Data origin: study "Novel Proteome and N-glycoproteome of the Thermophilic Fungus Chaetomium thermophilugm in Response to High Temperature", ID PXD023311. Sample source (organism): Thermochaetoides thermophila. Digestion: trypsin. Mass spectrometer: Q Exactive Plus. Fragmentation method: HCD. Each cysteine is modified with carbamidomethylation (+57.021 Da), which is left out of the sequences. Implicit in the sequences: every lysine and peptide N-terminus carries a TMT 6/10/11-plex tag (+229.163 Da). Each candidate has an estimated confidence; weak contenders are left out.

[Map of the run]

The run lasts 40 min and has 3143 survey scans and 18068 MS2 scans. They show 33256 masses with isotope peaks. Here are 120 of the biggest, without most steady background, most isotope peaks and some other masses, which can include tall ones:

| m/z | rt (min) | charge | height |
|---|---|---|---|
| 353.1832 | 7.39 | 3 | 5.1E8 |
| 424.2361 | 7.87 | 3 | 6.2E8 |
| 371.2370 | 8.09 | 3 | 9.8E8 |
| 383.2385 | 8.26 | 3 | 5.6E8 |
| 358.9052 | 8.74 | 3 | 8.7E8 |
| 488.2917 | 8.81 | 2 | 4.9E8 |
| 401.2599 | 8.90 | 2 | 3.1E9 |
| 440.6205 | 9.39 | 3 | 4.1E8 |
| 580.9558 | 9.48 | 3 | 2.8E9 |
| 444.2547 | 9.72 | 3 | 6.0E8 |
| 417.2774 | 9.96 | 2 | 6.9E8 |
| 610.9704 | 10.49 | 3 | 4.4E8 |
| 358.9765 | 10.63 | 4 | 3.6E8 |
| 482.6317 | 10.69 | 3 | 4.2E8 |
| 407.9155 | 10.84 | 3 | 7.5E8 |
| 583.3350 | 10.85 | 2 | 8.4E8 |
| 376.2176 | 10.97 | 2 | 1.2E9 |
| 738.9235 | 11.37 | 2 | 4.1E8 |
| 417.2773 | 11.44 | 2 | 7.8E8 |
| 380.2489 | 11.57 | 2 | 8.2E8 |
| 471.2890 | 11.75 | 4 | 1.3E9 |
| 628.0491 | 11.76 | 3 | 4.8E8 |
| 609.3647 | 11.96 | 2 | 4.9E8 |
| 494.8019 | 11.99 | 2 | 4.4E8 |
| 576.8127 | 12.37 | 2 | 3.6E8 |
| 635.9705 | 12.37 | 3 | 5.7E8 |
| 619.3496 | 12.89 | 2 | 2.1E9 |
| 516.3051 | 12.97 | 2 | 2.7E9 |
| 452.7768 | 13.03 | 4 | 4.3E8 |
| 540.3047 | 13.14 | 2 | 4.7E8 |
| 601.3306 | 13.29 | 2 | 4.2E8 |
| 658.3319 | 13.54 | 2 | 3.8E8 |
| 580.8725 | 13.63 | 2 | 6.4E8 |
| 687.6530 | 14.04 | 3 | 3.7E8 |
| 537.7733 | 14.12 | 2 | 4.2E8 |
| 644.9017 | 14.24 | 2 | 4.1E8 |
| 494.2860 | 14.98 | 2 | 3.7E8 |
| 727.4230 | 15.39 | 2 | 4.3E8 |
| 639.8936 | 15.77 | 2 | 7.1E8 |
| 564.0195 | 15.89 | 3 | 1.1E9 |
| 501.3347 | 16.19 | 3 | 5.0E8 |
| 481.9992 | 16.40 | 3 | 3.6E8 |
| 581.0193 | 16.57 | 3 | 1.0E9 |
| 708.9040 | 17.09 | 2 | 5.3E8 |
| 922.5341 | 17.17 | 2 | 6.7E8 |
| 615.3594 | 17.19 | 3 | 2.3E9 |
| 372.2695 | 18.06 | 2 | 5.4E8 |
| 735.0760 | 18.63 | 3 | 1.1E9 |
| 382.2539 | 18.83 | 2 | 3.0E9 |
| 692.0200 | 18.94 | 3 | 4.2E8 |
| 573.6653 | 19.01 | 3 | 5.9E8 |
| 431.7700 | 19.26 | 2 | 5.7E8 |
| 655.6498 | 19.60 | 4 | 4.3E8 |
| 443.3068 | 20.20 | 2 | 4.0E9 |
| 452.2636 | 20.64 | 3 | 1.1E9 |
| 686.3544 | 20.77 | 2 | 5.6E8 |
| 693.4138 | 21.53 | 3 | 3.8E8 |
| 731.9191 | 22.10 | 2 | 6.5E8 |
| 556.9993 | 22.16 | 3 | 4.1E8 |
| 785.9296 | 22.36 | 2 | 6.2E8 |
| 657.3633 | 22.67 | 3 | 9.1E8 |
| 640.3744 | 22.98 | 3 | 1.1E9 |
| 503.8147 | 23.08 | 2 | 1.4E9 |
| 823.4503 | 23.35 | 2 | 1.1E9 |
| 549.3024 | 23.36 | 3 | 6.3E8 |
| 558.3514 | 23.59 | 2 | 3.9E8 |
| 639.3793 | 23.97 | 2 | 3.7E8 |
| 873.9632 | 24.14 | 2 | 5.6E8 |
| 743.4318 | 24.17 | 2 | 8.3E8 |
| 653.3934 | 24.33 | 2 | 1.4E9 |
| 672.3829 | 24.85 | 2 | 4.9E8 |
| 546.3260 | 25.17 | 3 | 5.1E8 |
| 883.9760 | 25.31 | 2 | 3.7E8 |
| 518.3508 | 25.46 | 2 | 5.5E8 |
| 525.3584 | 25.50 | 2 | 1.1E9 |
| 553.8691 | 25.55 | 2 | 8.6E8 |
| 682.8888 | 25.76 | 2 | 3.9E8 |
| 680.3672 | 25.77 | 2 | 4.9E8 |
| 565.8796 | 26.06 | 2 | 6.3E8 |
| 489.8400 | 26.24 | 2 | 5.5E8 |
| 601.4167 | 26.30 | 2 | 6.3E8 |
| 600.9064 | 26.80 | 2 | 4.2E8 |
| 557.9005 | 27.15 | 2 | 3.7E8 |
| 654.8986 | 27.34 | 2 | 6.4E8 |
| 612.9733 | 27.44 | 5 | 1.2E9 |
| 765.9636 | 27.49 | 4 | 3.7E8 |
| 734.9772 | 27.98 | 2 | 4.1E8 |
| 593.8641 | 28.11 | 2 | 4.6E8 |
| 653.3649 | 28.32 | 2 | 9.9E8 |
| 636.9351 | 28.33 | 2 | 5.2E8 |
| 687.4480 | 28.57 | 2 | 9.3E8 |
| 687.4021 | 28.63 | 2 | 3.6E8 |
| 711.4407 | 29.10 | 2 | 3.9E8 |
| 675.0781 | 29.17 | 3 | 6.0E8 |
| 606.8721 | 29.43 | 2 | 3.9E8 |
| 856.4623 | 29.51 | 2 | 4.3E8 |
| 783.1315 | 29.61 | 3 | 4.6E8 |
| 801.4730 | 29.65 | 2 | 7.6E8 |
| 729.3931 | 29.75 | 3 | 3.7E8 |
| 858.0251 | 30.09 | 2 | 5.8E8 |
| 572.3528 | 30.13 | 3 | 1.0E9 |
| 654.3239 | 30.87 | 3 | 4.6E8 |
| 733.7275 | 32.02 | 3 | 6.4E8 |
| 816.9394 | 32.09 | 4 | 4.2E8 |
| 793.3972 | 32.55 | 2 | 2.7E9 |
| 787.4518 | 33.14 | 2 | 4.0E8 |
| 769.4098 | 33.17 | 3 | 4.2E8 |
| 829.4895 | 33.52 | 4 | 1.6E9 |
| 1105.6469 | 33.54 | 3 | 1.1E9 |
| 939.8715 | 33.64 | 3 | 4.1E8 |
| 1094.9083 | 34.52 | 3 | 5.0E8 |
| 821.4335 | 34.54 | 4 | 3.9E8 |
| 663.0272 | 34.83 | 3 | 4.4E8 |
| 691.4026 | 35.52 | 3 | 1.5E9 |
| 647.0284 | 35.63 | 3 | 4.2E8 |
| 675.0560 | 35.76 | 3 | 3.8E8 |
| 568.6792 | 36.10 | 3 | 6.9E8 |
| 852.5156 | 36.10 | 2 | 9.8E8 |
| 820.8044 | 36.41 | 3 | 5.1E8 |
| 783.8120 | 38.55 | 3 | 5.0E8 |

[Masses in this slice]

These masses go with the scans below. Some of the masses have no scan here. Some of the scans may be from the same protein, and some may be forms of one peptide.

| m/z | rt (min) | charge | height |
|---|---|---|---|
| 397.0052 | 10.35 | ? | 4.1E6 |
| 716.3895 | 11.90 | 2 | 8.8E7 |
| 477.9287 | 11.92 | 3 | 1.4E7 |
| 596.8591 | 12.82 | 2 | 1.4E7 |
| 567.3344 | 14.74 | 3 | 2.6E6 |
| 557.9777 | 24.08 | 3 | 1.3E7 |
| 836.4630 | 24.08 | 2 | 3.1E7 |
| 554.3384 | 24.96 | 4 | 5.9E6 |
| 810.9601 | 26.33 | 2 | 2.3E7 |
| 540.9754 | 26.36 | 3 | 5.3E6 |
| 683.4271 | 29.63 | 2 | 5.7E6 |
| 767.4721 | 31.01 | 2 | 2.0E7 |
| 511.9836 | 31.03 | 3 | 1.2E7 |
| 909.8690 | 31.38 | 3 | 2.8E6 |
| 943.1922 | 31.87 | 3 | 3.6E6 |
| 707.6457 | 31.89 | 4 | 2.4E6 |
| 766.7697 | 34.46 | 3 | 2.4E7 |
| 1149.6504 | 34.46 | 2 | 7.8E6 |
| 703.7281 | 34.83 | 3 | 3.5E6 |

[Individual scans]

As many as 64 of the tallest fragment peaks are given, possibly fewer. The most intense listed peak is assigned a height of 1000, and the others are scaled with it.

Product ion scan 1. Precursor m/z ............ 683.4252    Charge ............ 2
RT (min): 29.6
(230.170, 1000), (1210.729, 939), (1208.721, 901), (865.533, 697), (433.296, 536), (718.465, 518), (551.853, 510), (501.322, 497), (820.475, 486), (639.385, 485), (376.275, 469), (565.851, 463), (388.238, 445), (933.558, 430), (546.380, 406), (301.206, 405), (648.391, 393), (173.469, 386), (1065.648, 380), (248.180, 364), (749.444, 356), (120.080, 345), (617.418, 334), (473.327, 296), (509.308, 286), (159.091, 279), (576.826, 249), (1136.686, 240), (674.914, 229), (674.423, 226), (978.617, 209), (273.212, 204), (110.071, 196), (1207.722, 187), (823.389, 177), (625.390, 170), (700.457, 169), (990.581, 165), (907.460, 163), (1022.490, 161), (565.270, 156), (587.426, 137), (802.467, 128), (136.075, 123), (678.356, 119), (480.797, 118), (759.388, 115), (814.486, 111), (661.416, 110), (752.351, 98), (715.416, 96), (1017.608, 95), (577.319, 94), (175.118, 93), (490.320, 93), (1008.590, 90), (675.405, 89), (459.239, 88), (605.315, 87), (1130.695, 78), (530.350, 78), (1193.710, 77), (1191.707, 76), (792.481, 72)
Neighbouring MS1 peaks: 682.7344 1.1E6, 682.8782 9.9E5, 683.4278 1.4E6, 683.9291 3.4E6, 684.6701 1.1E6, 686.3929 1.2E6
Assignments:
376.275: y1
433.296: y2
546.380: y3
617.418: y4
718.465: y5
865.533: y6
978.617: y7
1065.648: y8
301.206: b1
388.238: b2
501.322: b3
648.391: b4
749.444: b5
820.475: b6
933.558: b7
990.581: b8
700.457: y5-H2O
802.467: b6-H2O
273.212: a1
473.327: a3
792.481: a6
674.423: p-H2O²⁺
674.914: p-NH3²⁺
120.080: imm(F)
230.170: cleaved tag
Best match: ASIFTALGK 0.99
Protein: LAA1-like C-terminal TPR repeats domain-containing protein (CTHT_0027080, G0S6W2, Chaetomium thermophilum)

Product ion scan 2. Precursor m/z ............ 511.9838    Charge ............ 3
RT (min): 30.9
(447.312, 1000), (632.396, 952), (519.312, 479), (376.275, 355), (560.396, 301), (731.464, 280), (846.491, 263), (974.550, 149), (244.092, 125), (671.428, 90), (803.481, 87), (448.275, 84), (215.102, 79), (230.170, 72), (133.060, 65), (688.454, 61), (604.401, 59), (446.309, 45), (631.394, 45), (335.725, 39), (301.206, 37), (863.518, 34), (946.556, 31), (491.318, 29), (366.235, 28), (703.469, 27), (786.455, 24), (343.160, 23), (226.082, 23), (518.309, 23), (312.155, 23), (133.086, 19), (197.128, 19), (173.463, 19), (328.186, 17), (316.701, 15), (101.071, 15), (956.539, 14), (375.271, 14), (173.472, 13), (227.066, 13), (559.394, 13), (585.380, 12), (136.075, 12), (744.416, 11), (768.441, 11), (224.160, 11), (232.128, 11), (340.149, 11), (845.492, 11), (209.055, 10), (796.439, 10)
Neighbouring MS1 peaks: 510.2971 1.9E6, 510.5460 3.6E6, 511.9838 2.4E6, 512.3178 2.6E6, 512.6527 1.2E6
Assignments:
376.275: y1
447.312: y2
224.160: y2²⁺
560.396: y3
688.454: y4
803.481: y5
301.206: b1
448.275: b2
519.312: b3
632.396: b4
731.464: b5
846.491: b6
974.550: b7
671.428: y4-NH3
786.455: y5-NH3
956.539: b7-H2O
491.318: a3
604.401: a4
703.469: a5
946.556: a7
215.102: int. VD
244.092: int. DQ
328.186: int. LVD
343.160: int. VDQ
101.071: imm(Q)
230.170: cleaved tag
Best match: AFALVDQLAK 0.99
Protein: Peroxisomal membrane protein PEX14 (CTHT_0043690, G0S8W7, Chaetomium thermophilum)

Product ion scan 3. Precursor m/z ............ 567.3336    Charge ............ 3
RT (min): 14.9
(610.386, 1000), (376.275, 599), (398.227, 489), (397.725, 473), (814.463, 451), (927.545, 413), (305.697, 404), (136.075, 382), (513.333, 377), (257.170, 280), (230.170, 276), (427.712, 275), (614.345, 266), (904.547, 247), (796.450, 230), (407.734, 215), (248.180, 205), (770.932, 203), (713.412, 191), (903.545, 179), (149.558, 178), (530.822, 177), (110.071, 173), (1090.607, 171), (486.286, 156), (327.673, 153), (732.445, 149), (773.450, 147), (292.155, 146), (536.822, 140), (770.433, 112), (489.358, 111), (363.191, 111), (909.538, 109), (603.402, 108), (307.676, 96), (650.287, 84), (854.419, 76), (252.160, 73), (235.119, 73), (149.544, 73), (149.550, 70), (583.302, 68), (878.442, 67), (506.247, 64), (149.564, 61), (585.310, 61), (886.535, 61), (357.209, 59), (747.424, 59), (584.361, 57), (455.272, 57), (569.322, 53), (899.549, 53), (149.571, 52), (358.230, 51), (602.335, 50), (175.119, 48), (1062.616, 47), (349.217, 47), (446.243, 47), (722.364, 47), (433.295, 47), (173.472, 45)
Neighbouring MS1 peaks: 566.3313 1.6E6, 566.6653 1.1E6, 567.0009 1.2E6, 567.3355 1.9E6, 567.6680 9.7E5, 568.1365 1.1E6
Assignments:
376.275: y1
513.333: y2
257.170: y2²⁺
610.386: y3
305.697: y3²⁺
773.450: y4
886.535: y5
358.230: b1
486.286: b2
614.345: b3
713.412: b4
814.463: b5
927.545: b6
1090.607: b7
796.450: b5-H2O
909.538: b6-H2O
899.549: a6
1062.616: a7
235.119: int. PH
110.071: imm(H)
136.075: imm(Y)
230.170: cleaved tag
Best match: QQQVTLYPHK 0.99
Protein: Dolichyl-phosphate-mannose--protein mannosyltransferase (CTHT_0011540, G0S0X1, Chaetomium thermophilum)

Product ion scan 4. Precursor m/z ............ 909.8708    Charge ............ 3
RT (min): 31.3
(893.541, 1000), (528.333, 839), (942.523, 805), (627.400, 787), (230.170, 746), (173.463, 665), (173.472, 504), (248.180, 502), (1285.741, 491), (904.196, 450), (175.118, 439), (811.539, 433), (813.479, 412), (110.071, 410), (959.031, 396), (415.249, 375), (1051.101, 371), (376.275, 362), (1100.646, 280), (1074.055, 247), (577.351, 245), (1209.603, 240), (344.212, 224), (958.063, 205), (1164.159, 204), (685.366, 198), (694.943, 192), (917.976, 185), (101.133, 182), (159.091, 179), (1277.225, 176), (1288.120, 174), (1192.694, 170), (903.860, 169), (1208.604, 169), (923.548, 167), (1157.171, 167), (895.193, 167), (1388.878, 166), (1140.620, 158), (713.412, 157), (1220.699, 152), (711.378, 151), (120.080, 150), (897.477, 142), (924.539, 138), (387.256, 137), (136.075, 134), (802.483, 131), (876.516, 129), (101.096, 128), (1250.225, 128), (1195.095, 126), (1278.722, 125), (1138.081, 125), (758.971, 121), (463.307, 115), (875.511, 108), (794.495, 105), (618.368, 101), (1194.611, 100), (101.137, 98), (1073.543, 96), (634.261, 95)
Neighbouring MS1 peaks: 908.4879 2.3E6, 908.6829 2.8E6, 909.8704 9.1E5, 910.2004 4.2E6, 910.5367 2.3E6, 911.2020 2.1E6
Assignments:
175.118: y1
811.539: y7
1388.878: y10
694.943: y10²⁺
758.971: y11²⁺
794.495: y12²⁺
893.541: y14²⁺
958.063: y15²⁺
1051.101: y16²⁺
1157.171: y18²⁺
1192.694: y19²⁺
344.212: b1
415.249: b2
528.333: b3
627.400: b4
813.479: b5
942.523: b6
1140.620: b8
959.031: b13²⁺
1164.159: b17²⁺
1220.699: b18²⁺
387.256: a2
903.860: p-H2O³⁺
904.196: p-NH3³⁺
136.075: imm(Y)
159.091: imm(W)
230.170: cleaved tag
Best match: NALVWEPTAQGYKPTLVLLR 0.99
Protein: Actin-related protein 2/3 complex subunit (CTHT_0054040, G0SBL8, Chaetomium thermophilum)

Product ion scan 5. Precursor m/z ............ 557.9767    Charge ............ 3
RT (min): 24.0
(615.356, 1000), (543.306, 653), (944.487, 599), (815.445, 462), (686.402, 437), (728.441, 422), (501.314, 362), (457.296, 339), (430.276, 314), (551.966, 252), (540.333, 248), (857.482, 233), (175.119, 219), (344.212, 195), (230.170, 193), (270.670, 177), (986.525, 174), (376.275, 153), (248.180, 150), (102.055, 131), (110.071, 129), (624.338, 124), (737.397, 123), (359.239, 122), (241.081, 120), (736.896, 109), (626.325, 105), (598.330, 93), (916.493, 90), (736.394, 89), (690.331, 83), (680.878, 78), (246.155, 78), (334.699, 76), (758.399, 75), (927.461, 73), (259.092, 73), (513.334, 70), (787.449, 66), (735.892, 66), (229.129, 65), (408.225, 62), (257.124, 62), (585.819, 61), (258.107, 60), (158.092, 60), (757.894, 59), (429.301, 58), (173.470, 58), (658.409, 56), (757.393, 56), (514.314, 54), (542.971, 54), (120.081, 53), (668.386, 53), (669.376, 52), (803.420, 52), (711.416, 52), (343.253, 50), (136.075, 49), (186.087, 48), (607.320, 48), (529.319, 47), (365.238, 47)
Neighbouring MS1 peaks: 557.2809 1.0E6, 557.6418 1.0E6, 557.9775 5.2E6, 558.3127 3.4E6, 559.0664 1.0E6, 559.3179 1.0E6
Assignments:
175.119: y1
246.155: y2
359.239: y3
430.276: y4
501.314: y5
615.356: y6
728.441: y7
857.482: y8
986.525: y9
344.212: b1
457.296: b2
686.402: b4
815.445: b5
944.487: b6
158.092: y1-NH3
229.129: y2-NH3
598.330: y6-NH3
711.416: y7-NH3
540.333: b3-H2O
668.386: b4-H2O
669.376: b4-NH3
927.461: b6-NH3
429.301: a2
658.409: a4
787.449: a5
916.493: a6
186.087: int. NA
241.081: int. EE-H2O
257.124: int. NAA
258.107: int. QE
259.092: int. EE
102.055: imm(E)
230.170: cleaved tag
Best match: NLTQEEINAALAR 0.99
Protein: Peroxisomal membrane protein PEX14 (CTHT_0043690, G0S8W7, Chaetomium thermophilum)

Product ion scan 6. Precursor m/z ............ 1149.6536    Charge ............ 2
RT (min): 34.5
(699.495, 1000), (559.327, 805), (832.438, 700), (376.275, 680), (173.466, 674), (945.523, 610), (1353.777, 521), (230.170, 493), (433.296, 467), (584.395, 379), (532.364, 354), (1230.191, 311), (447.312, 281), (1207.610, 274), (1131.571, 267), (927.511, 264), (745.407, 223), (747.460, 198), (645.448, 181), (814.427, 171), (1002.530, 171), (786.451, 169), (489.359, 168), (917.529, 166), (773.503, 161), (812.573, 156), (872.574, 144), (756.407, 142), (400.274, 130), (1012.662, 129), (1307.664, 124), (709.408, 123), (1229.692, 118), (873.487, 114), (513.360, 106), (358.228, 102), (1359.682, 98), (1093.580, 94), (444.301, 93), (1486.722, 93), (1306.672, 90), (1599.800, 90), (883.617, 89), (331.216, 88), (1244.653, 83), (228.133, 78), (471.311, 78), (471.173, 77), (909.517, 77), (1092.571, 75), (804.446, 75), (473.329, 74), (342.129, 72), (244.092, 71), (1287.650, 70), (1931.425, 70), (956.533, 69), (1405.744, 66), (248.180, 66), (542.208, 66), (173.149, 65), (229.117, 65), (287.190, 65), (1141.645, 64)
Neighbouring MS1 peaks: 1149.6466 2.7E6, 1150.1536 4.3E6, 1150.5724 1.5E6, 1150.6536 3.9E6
Assignments:
376.275: y1
489.359: y2
699.495: y4
812.573: y5
883.617: y6
1012.662: y7
1353.777: y10
331.216: b1
444.301: b2
559.327: b3
745.407: b4
832.438: b5
945.523: b6
1486.722: b11
1599.800: b12
814.427: b5-H2O
927.511: b6-H2O
804.446: a5
917.529: a6
229.117: int. LD
342.129: int. PED
471.173: int. PEDE
542.208: int. PEDEA
230.170: cleaved tag
Best match: TLDWSIPEDEALPLLK 0.99
Protein: Putative aryl-alcohol protein (CTHT_0046570, G0S9N9, Chaetomium thermophilum)

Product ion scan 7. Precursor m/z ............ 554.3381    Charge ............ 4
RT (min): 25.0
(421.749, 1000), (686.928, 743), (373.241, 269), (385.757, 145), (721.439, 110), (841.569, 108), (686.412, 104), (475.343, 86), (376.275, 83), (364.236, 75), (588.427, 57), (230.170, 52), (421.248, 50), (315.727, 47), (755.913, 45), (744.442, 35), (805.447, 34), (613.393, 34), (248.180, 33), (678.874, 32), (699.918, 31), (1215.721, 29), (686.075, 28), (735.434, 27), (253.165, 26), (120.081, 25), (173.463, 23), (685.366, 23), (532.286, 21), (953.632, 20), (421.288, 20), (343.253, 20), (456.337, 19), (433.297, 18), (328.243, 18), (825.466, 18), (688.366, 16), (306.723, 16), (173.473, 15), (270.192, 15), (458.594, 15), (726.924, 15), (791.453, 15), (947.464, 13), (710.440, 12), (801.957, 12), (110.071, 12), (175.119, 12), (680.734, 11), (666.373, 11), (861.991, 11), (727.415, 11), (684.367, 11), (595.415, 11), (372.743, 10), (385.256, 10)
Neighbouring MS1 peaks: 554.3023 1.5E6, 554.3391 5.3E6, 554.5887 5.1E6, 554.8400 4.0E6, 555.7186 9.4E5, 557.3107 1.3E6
Assignments:
376.275: y1
475.343: y2
588.427: y3
841.569: y6
421.288: y6²⁺
613.393: y9²⁺
686.928: y10²⁺
744.442: y11²⁺
801.957: y12²⁺
343.253: b1
456.337: b2
306.723: b3²⁺
364.236: b4²⁺
421.749: b5²⁺
458.594: b9³⁺
735.434: y11-H2O²⁺
595.415: b3-NH3
710.440: b4-NH3
825.466: b5-NH3
678.874: b9-NH3²⁺
755.913: b11-NH3²⁺
805.447: b12-NH3²⁺
861.991: b13-NH3²⁺
270.192: int. IR
532.286: int. FDLR
120.081: imm(F)
230.170: cleaved tag
Best match: IIRDN(deam)FDLRPGVIVK 0.99
Protein: S-adenosylmethionine synthase (CTHT_0009260, G0S098, Chaetomium thermophilum)

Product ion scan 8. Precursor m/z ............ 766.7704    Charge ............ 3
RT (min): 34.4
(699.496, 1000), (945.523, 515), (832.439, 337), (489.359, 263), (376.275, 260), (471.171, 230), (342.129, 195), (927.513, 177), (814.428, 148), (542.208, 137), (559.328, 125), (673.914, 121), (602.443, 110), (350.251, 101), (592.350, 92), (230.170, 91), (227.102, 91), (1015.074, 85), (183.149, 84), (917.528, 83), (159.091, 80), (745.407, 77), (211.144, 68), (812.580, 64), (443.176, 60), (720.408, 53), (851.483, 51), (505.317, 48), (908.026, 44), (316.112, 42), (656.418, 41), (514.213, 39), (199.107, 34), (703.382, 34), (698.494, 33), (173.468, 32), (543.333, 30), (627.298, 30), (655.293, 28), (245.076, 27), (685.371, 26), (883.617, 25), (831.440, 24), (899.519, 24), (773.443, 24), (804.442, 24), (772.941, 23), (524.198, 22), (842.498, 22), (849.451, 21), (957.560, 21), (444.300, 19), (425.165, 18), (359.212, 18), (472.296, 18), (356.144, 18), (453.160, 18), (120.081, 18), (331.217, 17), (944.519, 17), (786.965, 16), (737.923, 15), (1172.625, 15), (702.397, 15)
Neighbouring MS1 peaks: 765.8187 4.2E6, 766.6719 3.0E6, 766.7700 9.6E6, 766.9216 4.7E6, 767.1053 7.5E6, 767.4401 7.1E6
The same neutral mass as scan 6, in a different charge state and at about the same time. The peaks in common include that scan's b4, b5, b6, y1, y2, y4, y5 and y6.
Assignments:
376.275: y1
489.359: y2
602.443: y3
699.496: y4
350.251: y4²⁺
812.580: y5
883.617: y6
331.217: b1
444.300: b2
559.328: b3
745.407: b4
832.439: b5
945.523: b6
814.428: b5-H2O
927.513: b6-H2O
804.442: a5
917.528: a6
183.149: int. IP-CO
199.107: int. PE-CO
211.144: int. IP
227.102: int. PE
245.076: int. ED
316.112: int. DEA
342.129: int. PED
471.171: int. PEDE
542.208: int. PEDEA
655.293: int. PEDEAL
159.091: imm(W)
230.170: cleaved tag
Best match: TLDWSIPEDEALPLLK 0.99
Protein: Putative aryl-alcohol protein (CTHT_0046570, G0S9N9, Chaetomium thermophilum)

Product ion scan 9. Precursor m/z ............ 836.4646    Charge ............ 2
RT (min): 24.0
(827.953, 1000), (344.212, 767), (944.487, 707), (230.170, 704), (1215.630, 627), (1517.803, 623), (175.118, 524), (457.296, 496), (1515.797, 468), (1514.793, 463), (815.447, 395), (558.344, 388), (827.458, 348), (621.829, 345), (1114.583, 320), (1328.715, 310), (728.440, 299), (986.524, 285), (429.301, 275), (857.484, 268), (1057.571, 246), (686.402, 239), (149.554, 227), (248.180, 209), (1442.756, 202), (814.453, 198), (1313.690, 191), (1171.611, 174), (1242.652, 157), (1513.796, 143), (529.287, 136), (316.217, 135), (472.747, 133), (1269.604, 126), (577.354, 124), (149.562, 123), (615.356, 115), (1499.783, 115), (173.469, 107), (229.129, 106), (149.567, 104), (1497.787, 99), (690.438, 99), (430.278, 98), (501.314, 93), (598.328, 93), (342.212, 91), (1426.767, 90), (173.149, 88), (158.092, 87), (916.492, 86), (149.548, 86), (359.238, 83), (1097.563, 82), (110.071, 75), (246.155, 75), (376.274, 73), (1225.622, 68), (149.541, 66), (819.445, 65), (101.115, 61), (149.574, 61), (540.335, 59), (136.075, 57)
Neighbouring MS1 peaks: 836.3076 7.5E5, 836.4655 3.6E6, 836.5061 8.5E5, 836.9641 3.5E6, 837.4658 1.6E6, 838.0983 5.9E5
Same neutral mass as scan 5, at another charge and at about the same time. Shared peaks include that scan's y2, y3, y4, y5, y6, y7, y8 and y9.
Assignments:
175.118: y1
246.155: y2
359.238: y3
430.278: y4
501.314: y5
615.356: y6
728.440: y7
857.484: y8
986.524: y9
1114.583: y10
1215.630: y11
1328.715: y12
344.212: b1
457.296: b2
558.344: b3
686.402: b4
815.447: b5
944.487: b6
1057.571: b7
1171.611: b8
1242.652: b9
1313.690: b10
1426.767: b11
158.092: y1-NH3
229.129: y2-NH3
342.212: y3-NH3
598.328: y6-NH3
1097.563: y10-NH3
540.335: b3-H2O
1225.622: b9-NH3
316.217: a1
429.301: a2
916.492: a6
827.458: p-H2O²⁺
827.953: p-NH3²⁺
230.170: cleaved tag
Best match: NLTQEEINAALAR 0.99
Protein: Peroxisomal membrane protein PEX14 (CTHT_0043690, G0S8W7, Chaetomium thermophilum)

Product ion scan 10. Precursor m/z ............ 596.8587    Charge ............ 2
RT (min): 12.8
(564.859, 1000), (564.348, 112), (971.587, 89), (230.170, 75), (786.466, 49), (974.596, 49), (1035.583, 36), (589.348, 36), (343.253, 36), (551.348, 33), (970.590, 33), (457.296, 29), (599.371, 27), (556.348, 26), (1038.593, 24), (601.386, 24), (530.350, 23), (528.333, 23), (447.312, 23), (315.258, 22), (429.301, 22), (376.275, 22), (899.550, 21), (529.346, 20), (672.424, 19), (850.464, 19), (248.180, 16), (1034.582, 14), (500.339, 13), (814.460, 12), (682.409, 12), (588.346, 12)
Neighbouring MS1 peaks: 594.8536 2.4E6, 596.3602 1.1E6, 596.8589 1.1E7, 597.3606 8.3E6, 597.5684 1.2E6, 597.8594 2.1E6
Assignments:
376.275: y1
447.312: y2
850.464: y6
343.253: b1
457.296: b2
528.333: b3
599.371: b4
530.350: y3-CH4SO
601.386: y4-CH4SO
672.424: y5-CH4SO
786.466: y6-CH4SO
682.409: b5-CH4SO
315.258: a1
429.301: a2
500.339: a3
564.859: p-CH4SO²⁺
588.346: p-NH3²⁺
230.170: cleaved tag
Best match: LNAAM(ox)AK 0.90
Protein: S-adenosylmethionine synthase (CTHT_0009260, G0S098, Chaetomium thermophilum)

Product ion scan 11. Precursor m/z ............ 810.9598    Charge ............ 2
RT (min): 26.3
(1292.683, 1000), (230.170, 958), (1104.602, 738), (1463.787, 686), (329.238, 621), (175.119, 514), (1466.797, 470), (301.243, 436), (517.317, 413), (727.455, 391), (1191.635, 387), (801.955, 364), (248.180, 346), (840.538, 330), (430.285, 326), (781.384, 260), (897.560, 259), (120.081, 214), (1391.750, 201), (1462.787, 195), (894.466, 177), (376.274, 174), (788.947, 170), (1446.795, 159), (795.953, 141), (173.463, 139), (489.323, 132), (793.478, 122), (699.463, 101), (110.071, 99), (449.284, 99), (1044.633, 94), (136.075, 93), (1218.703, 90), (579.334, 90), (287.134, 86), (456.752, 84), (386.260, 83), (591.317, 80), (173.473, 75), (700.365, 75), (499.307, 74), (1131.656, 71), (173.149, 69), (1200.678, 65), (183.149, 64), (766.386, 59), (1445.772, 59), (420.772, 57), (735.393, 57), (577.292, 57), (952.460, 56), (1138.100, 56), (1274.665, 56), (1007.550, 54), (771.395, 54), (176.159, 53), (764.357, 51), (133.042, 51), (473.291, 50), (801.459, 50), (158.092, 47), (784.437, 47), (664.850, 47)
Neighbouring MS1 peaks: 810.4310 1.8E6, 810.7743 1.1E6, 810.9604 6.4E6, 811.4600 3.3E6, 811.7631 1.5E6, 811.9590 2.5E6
Assignments:
175.119: y1
577.292: y5
781.384: y7
894.466: y8
1007.550: y9
1104.602: y10
1191.635: y11
1292.683: y12
329.238: b1
430.285: b2
517.317: b3
727.455: b5
840.538: b6
897.560: b7
1044.633: b8
1131.656: b9
1446.795: b12
158.092: y1-NH3
287.134: y2-NH3
764.357: y7-NH3
1274.665: y12-H2O
499.307: b3-H2O
1200.678: b10-H2O
301.243: a1
489.323: a3
699.463: a5
801.955: p-H2O²⁺
120.081: imm(F)
230.170: cleaved tag
Best match: VTSPIIGFSSVER 0.99
Protein: Putative aryl-alcohol protein (CTHT_0046570, G0S9N9, Chaetomium thermophilum)

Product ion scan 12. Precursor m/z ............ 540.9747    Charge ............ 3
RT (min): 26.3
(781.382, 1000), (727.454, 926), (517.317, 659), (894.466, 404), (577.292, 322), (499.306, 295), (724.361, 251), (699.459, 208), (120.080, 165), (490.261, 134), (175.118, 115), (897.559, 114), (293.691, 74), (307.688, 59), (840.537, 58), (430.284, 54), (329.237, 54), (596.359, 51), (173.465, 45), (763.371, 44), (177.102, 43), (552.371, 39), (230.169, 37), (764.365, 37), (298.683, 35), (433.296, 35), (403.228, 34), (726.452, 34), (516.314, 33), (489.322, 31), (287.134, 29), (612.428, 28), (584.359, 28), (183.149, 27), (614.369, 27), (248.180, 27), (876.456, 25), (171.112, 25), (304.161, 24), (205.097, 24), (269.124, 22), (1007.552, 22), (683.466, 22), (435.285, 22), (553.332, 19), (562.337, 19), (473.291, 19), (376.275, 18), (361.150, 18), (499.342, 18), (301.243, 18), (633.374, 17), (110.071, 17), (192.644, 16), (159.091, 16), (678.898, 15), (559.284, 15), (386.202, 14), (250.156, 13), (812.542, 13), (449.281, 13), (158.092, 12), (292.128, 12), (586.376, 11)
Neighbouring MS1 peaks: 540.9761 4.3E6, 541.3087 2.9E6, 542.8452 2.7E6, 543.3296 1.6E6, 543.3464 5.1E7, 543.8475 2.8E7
Same neutral mass as scan 11, at another charge and at about the same time. Shared peaks include that scan's b5, b6, b7, y1, y5, y7, y8 and y9.
Assignments:
175.118: y1
304.161: y2
403.228: y3
490.261: y4
577.292: y5
724.361: y6
781.382: y7
894.466: y8
1007.552: y9
329.237: b1
430.284: b2
517.317: b3
614.369: b4
727.454: b5
840.537: b6
897.559: b7
158.092: y1-NH3
287.134: y2-NH3
386.202: y3-NH3
559.284: y5-H2O
763.371: y7-H2O
876.456: y8-H2O
499.306: b3-H2O
596.359: b4-H2O
301.243: a1
489.322: a3
586.376: a4
699.459: a5
812.542: a6
171.112: int. IG
177.102: int. GF-CO
205.097: int. GF
292.128: int. GFS
120.080: imm(F)
230.169: cleaved tag
Best match: VTSPIIGFSSVER 0.99
Protein: Putative aryl-alcohol protein (CTHT_0046570, G0S9N9, Chaetomium thermophilum)

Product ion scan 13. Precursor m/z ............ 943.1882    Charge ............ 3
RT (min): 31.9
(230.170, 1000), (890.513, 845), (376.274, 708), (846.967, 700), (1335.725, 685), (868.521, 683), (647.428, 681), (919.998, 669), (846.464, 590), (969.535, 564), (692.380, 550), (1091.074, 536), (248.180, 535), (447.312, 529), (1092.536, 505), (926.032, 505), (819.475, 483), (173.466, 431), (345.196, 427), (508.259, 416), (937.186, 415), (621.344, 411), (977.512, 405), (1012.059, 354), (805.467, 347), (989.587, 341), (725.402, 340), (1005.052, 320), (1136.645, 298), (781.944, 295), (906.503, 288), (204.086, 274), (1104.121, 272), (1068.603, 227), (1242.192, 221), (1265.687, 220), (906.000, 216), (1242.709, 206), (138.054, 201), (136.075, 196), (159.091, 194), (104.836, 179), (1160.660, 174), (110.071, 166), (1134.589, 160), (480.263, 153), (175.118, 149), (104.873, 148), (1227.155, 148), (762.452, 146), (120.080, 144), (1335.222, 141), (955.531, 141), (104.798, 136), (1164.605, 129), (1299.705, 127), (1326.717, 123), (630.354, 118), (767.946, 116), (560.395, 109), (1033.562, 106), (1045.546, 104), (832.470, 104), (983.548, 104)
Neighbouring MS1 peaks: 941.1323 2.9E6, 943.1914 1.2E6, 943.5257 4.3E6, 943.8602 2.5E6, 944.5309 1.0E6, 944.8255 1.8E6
Assignments:
376.274: y1
447.312: y2
560.395: y3
647.428: y4
762.452: y5
819.475: y6
890.513: y7
989.587: y8
1136.645: y9
1265.687: y10
868.521: y12²⁺
926.032: y13²⁺
983.548: y14²⁺
1012.059: y15²⁺
1068.603: y16²⁺
1104.121: y17²⁺
1160.660: y18²⁺
1242.192: y19²⁺
345.196: b1
508.259: b2
621.344: b3
692.380: b4
805.467: b5
977.512: b7
1092.536: b8
725.402: b9²⁺
781.944: b10²⁺
846.464: b11²⁺
919.998: b12²⁺
969.535: b13²⁺
1005.052: b14²⁺
1033.562: b15²⁺
1091.074: b16²⁺
1134.589: b17²⁺
480.263: a2
937.186: p-H2O³⁺
120.080: imm(F)
136.075: imm(Y)
230.170: cleaved tag
846.967: b11²⁺ 13C
Best match: DYLALGDDKLEFVAGDSIAK 0.99
Protein: rRNA adenine N(6)-methyltransferase (CTHT_0049100, G0SB69, Chaetomium thermophilum)

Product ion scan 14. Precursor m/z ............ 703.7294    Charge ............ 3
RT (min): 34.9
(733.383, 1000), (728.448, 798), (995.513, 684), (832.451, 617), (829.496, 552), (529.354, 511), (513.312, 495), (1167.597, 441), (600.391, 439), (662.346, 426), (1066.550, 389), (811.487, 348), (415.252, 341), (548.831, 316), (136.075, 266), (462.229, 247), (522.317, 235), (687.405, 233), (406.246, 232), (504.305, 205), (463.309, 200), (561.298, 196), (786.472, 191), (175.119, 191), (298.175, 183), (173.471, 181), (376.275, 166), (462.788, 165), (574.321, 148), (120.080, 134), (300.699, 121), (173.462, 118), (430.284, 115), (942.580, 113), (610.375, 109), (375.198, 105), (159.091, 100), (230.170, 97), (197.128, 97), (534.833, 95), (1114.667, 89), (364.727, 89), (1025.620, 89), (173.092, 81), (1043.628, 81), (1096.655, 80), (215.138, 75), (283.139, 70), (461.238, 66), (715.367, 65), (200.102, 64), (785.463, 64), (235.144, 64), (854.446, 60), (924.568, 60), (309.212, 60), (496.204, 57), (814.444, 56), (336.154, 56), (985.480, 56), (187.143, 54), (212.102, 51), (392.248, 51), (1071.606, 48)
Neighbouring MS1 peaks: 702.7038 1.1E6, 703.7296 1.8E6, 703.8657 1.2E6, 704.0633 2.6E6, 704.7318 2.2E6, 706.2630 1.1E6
Assignments:
175.119: y1
375.198: y3
462.229: y4
561.298: y5
662.346: y6
733.383: y7
832.451: y8
995.513: y9
1066.550: y10
1167.597: y11
430.284: b2
529.354: b3
600.391: b4
728.448: b5
829.496: b6
942.580: b7
1043.628: b8
1114.667: b9
715.367: y7-H2O
814.444: y8-H2O
811.487: b6-H2O
924.568: b7-H2O
1025.620: b8-H2O
1096.655: b9-H2O
173.092: int. TA
187.143: int. TL-CO
197.128: int. TL-H2O
200.102: int. AQ
215.138: int. TL
336.154: int. TAY
136.075: imm(Y)
230.170: cleaved tag
Best match: SLVAQTLTAYVATVSAER 0.99
Protein: LAA1-like C-terminal TPR repeats domain-containing protein (CTHT_0027080, G0S6W2, Chaetomium thermophilum)

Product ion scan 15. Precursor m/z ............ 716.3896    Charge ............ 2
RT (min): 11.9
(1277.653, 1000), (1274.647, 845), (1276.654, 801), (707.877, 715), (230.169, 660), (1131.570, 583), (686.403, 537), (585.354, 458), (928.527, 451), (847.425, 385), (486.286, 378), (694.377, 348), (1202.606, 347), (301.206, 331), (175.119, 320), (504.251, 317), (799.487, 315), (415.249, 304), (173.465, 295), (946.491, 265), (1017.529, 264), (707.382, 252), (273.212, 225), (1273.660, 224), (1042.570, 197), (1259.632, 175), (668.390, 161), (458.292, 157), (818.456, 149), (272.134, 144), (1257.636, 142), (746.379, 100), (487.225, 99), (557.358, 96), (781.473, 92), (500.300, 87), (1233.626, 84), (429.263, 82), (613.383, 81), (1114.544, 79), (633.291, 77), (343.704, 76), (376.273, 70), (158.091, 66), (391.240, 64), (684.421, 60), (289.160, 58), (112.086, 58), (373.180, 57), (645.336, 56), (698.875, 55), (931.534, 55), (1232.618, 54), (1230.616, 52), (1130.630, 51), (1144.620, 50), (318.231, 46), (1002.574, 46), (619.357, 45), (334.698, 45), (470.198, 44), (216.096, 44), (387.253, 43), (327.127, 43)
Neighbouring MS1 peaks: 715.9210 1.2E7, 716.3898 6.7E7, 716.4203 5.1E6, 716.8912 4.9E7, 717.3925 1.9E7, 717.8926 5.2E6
Assignments:
175.119: y1
289.160: y2
504.251: y4
633.291: y5
746.379: y6
847.425: y7
946.491: y8
1017.529: y9
1131.570: y10
301.206: b1
415.249: b2
486.286: b3
585.354: b4
686.403: b5
799.487: b6
928.527: b7
1042.570: b8
158.091: y1-NH3
272.134: y2-NH3
373.180: y3-NH3
487.225: y4-NH3
1114.544: y10-NH3
668.390: b5-H2O
781.473: b6-H2O
273.212: a1
387.253: a2
458.292: a3
557.358: a4
707.382: p-H2O²⁺
707.877: p-NH3²⁺
216.096: int. NT
112.086: imm(R-NH3)
230.169: cleaved tag
Best match: ANAVTIENTNR 0.99
Protein: Adenylyl cyclase-associated protein (CTHT_0034130, G0S645, Chaetomium thermophilum)
Likely interfering peptide: AQAIAQENK, 2+, precursor 715.92. Ions: y1 376.273, b2 429.263, b3 500.300, b4 613.383, y3 619.357, b5 684.421, y5 818.456, y6 931.534, y7 1002.574, y8 1130.630

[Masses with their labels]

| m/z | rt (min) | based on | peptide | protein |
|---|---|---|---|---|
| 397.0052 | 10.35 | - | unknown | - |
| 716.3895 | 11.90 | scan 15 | ANAVTIENTNR | Adenylyl cyclase-associated protein (G0S645) |
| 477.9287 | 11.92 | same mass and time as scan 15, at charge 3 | ANAVTIENTNR | Adenylyl cyclase-associated protein (G0S645) |
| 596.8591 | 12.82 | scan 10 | LNAAM(ox)AK | S-adenosylmethionine synthase (G0S098) |
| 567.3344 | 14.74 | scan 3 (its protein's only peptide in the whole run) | QQQVTLYPHK | Dolichyl-phosphate-mannose--protein mannosyltransferase (G0S0X1) (rests on one peptide) |
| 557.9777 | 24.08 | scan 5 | NLTQEEINAALAR | Peroxisomal membrane protein PEX14 (G0S8W7) |
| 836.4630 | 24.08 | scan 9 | NLTQEEINAALAR | Peroxisomal membrane protein PEX14 (G0S8W7) |
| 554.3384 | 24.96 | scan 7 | IIRDN(deam)FDLRPGVIVK | S-adenosylmethionine synthase (G0S098) |
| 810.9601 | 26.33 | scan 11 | VTSPIIGFSSVER | Putative aryl-alcohol protein (G0S9N9) |
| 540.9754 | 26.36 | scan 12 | VTSPIIGFSSVER | Putative aryl-alcohol protein (G0S9N9) |
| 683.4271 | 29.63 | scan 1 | ASIFTALGK | LAA1-like C-terminal TPR repeats domain-containing protein (G0S6W2) |
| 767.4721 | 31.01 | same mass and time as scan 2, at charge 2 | AFALVDQLAK | Peroxisomal membrane protein PEX14 (G0S8W7) |
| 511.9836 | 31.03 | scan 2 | AFALVDQLAK | Peroxisomal membrane protein PEX14 (G0S8W7) |
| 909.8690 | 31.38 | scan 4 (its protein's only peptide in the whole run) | NALVWEPTAQGYKPTLVLLR | Actin-related protein 2/3 complex subunit (G0SBL8) (rests on one peptide) |
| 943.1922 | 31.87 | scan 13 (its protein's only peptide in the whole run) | DYLALGDDKLEFVAGDSIAK | rRNA adenine N(6)-methyltransferase (G0SB69) (rests on one peptide) |
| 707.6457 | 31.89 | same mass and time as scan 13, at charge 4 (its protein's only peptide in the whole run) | DYLALGDDKLEFVAGDSIAK | rRNA adenine N(6)-methyltransferase (G0SB69) (rests on one peptide) |
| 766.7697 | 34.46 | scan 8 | TLDWSIPEDEALPLLK | Putative aryl-alcohol protein (G0S9N9) |
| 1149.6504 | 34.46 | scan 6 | TLDWSIPEDEALPLLK | Putative aryl-alcohol protein (G0S9N9) |
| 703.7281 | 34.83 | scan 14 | SLVAQTLTAYVATVSAER | LAA1-like C-terminal TPR repeats domain-containing protein (G0S6W2) |

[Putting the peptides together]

- Scans 1 and 14: 2 peptides of LAA1-like C-terminal TPR repeats domain-containing protein (CTHT_0027080, G0S6W2, Chaetomium thermophilum). These scans cover residues 186-194 and 1956-1973 of its 2077 residues.
- Scans 2, 5 and 9: 2 peptides of Peroxisomal membrane protein PEX14 (CTHT_0043690, G0S8W7, Chaetomium thermophilum). These scans cover residues 36-48 and 147-156 of its 392 residues.
- Scans 6, 8, 11 and 12: 2 peptides of Putative aryl-alcohol protein (CTHT_0046570, G0S9N9, Chaetomium thermophilum). These scans cover residues 45-60 and 315-327 of its 360 residues.
- Scans 7 and 10: 2 peptides of S-adenosylmethionine synthase (CTHT_0009260, G0S098, Chaetomium thermophilum). These scans cover residues 163-169 and 351-365 of its 399 residues.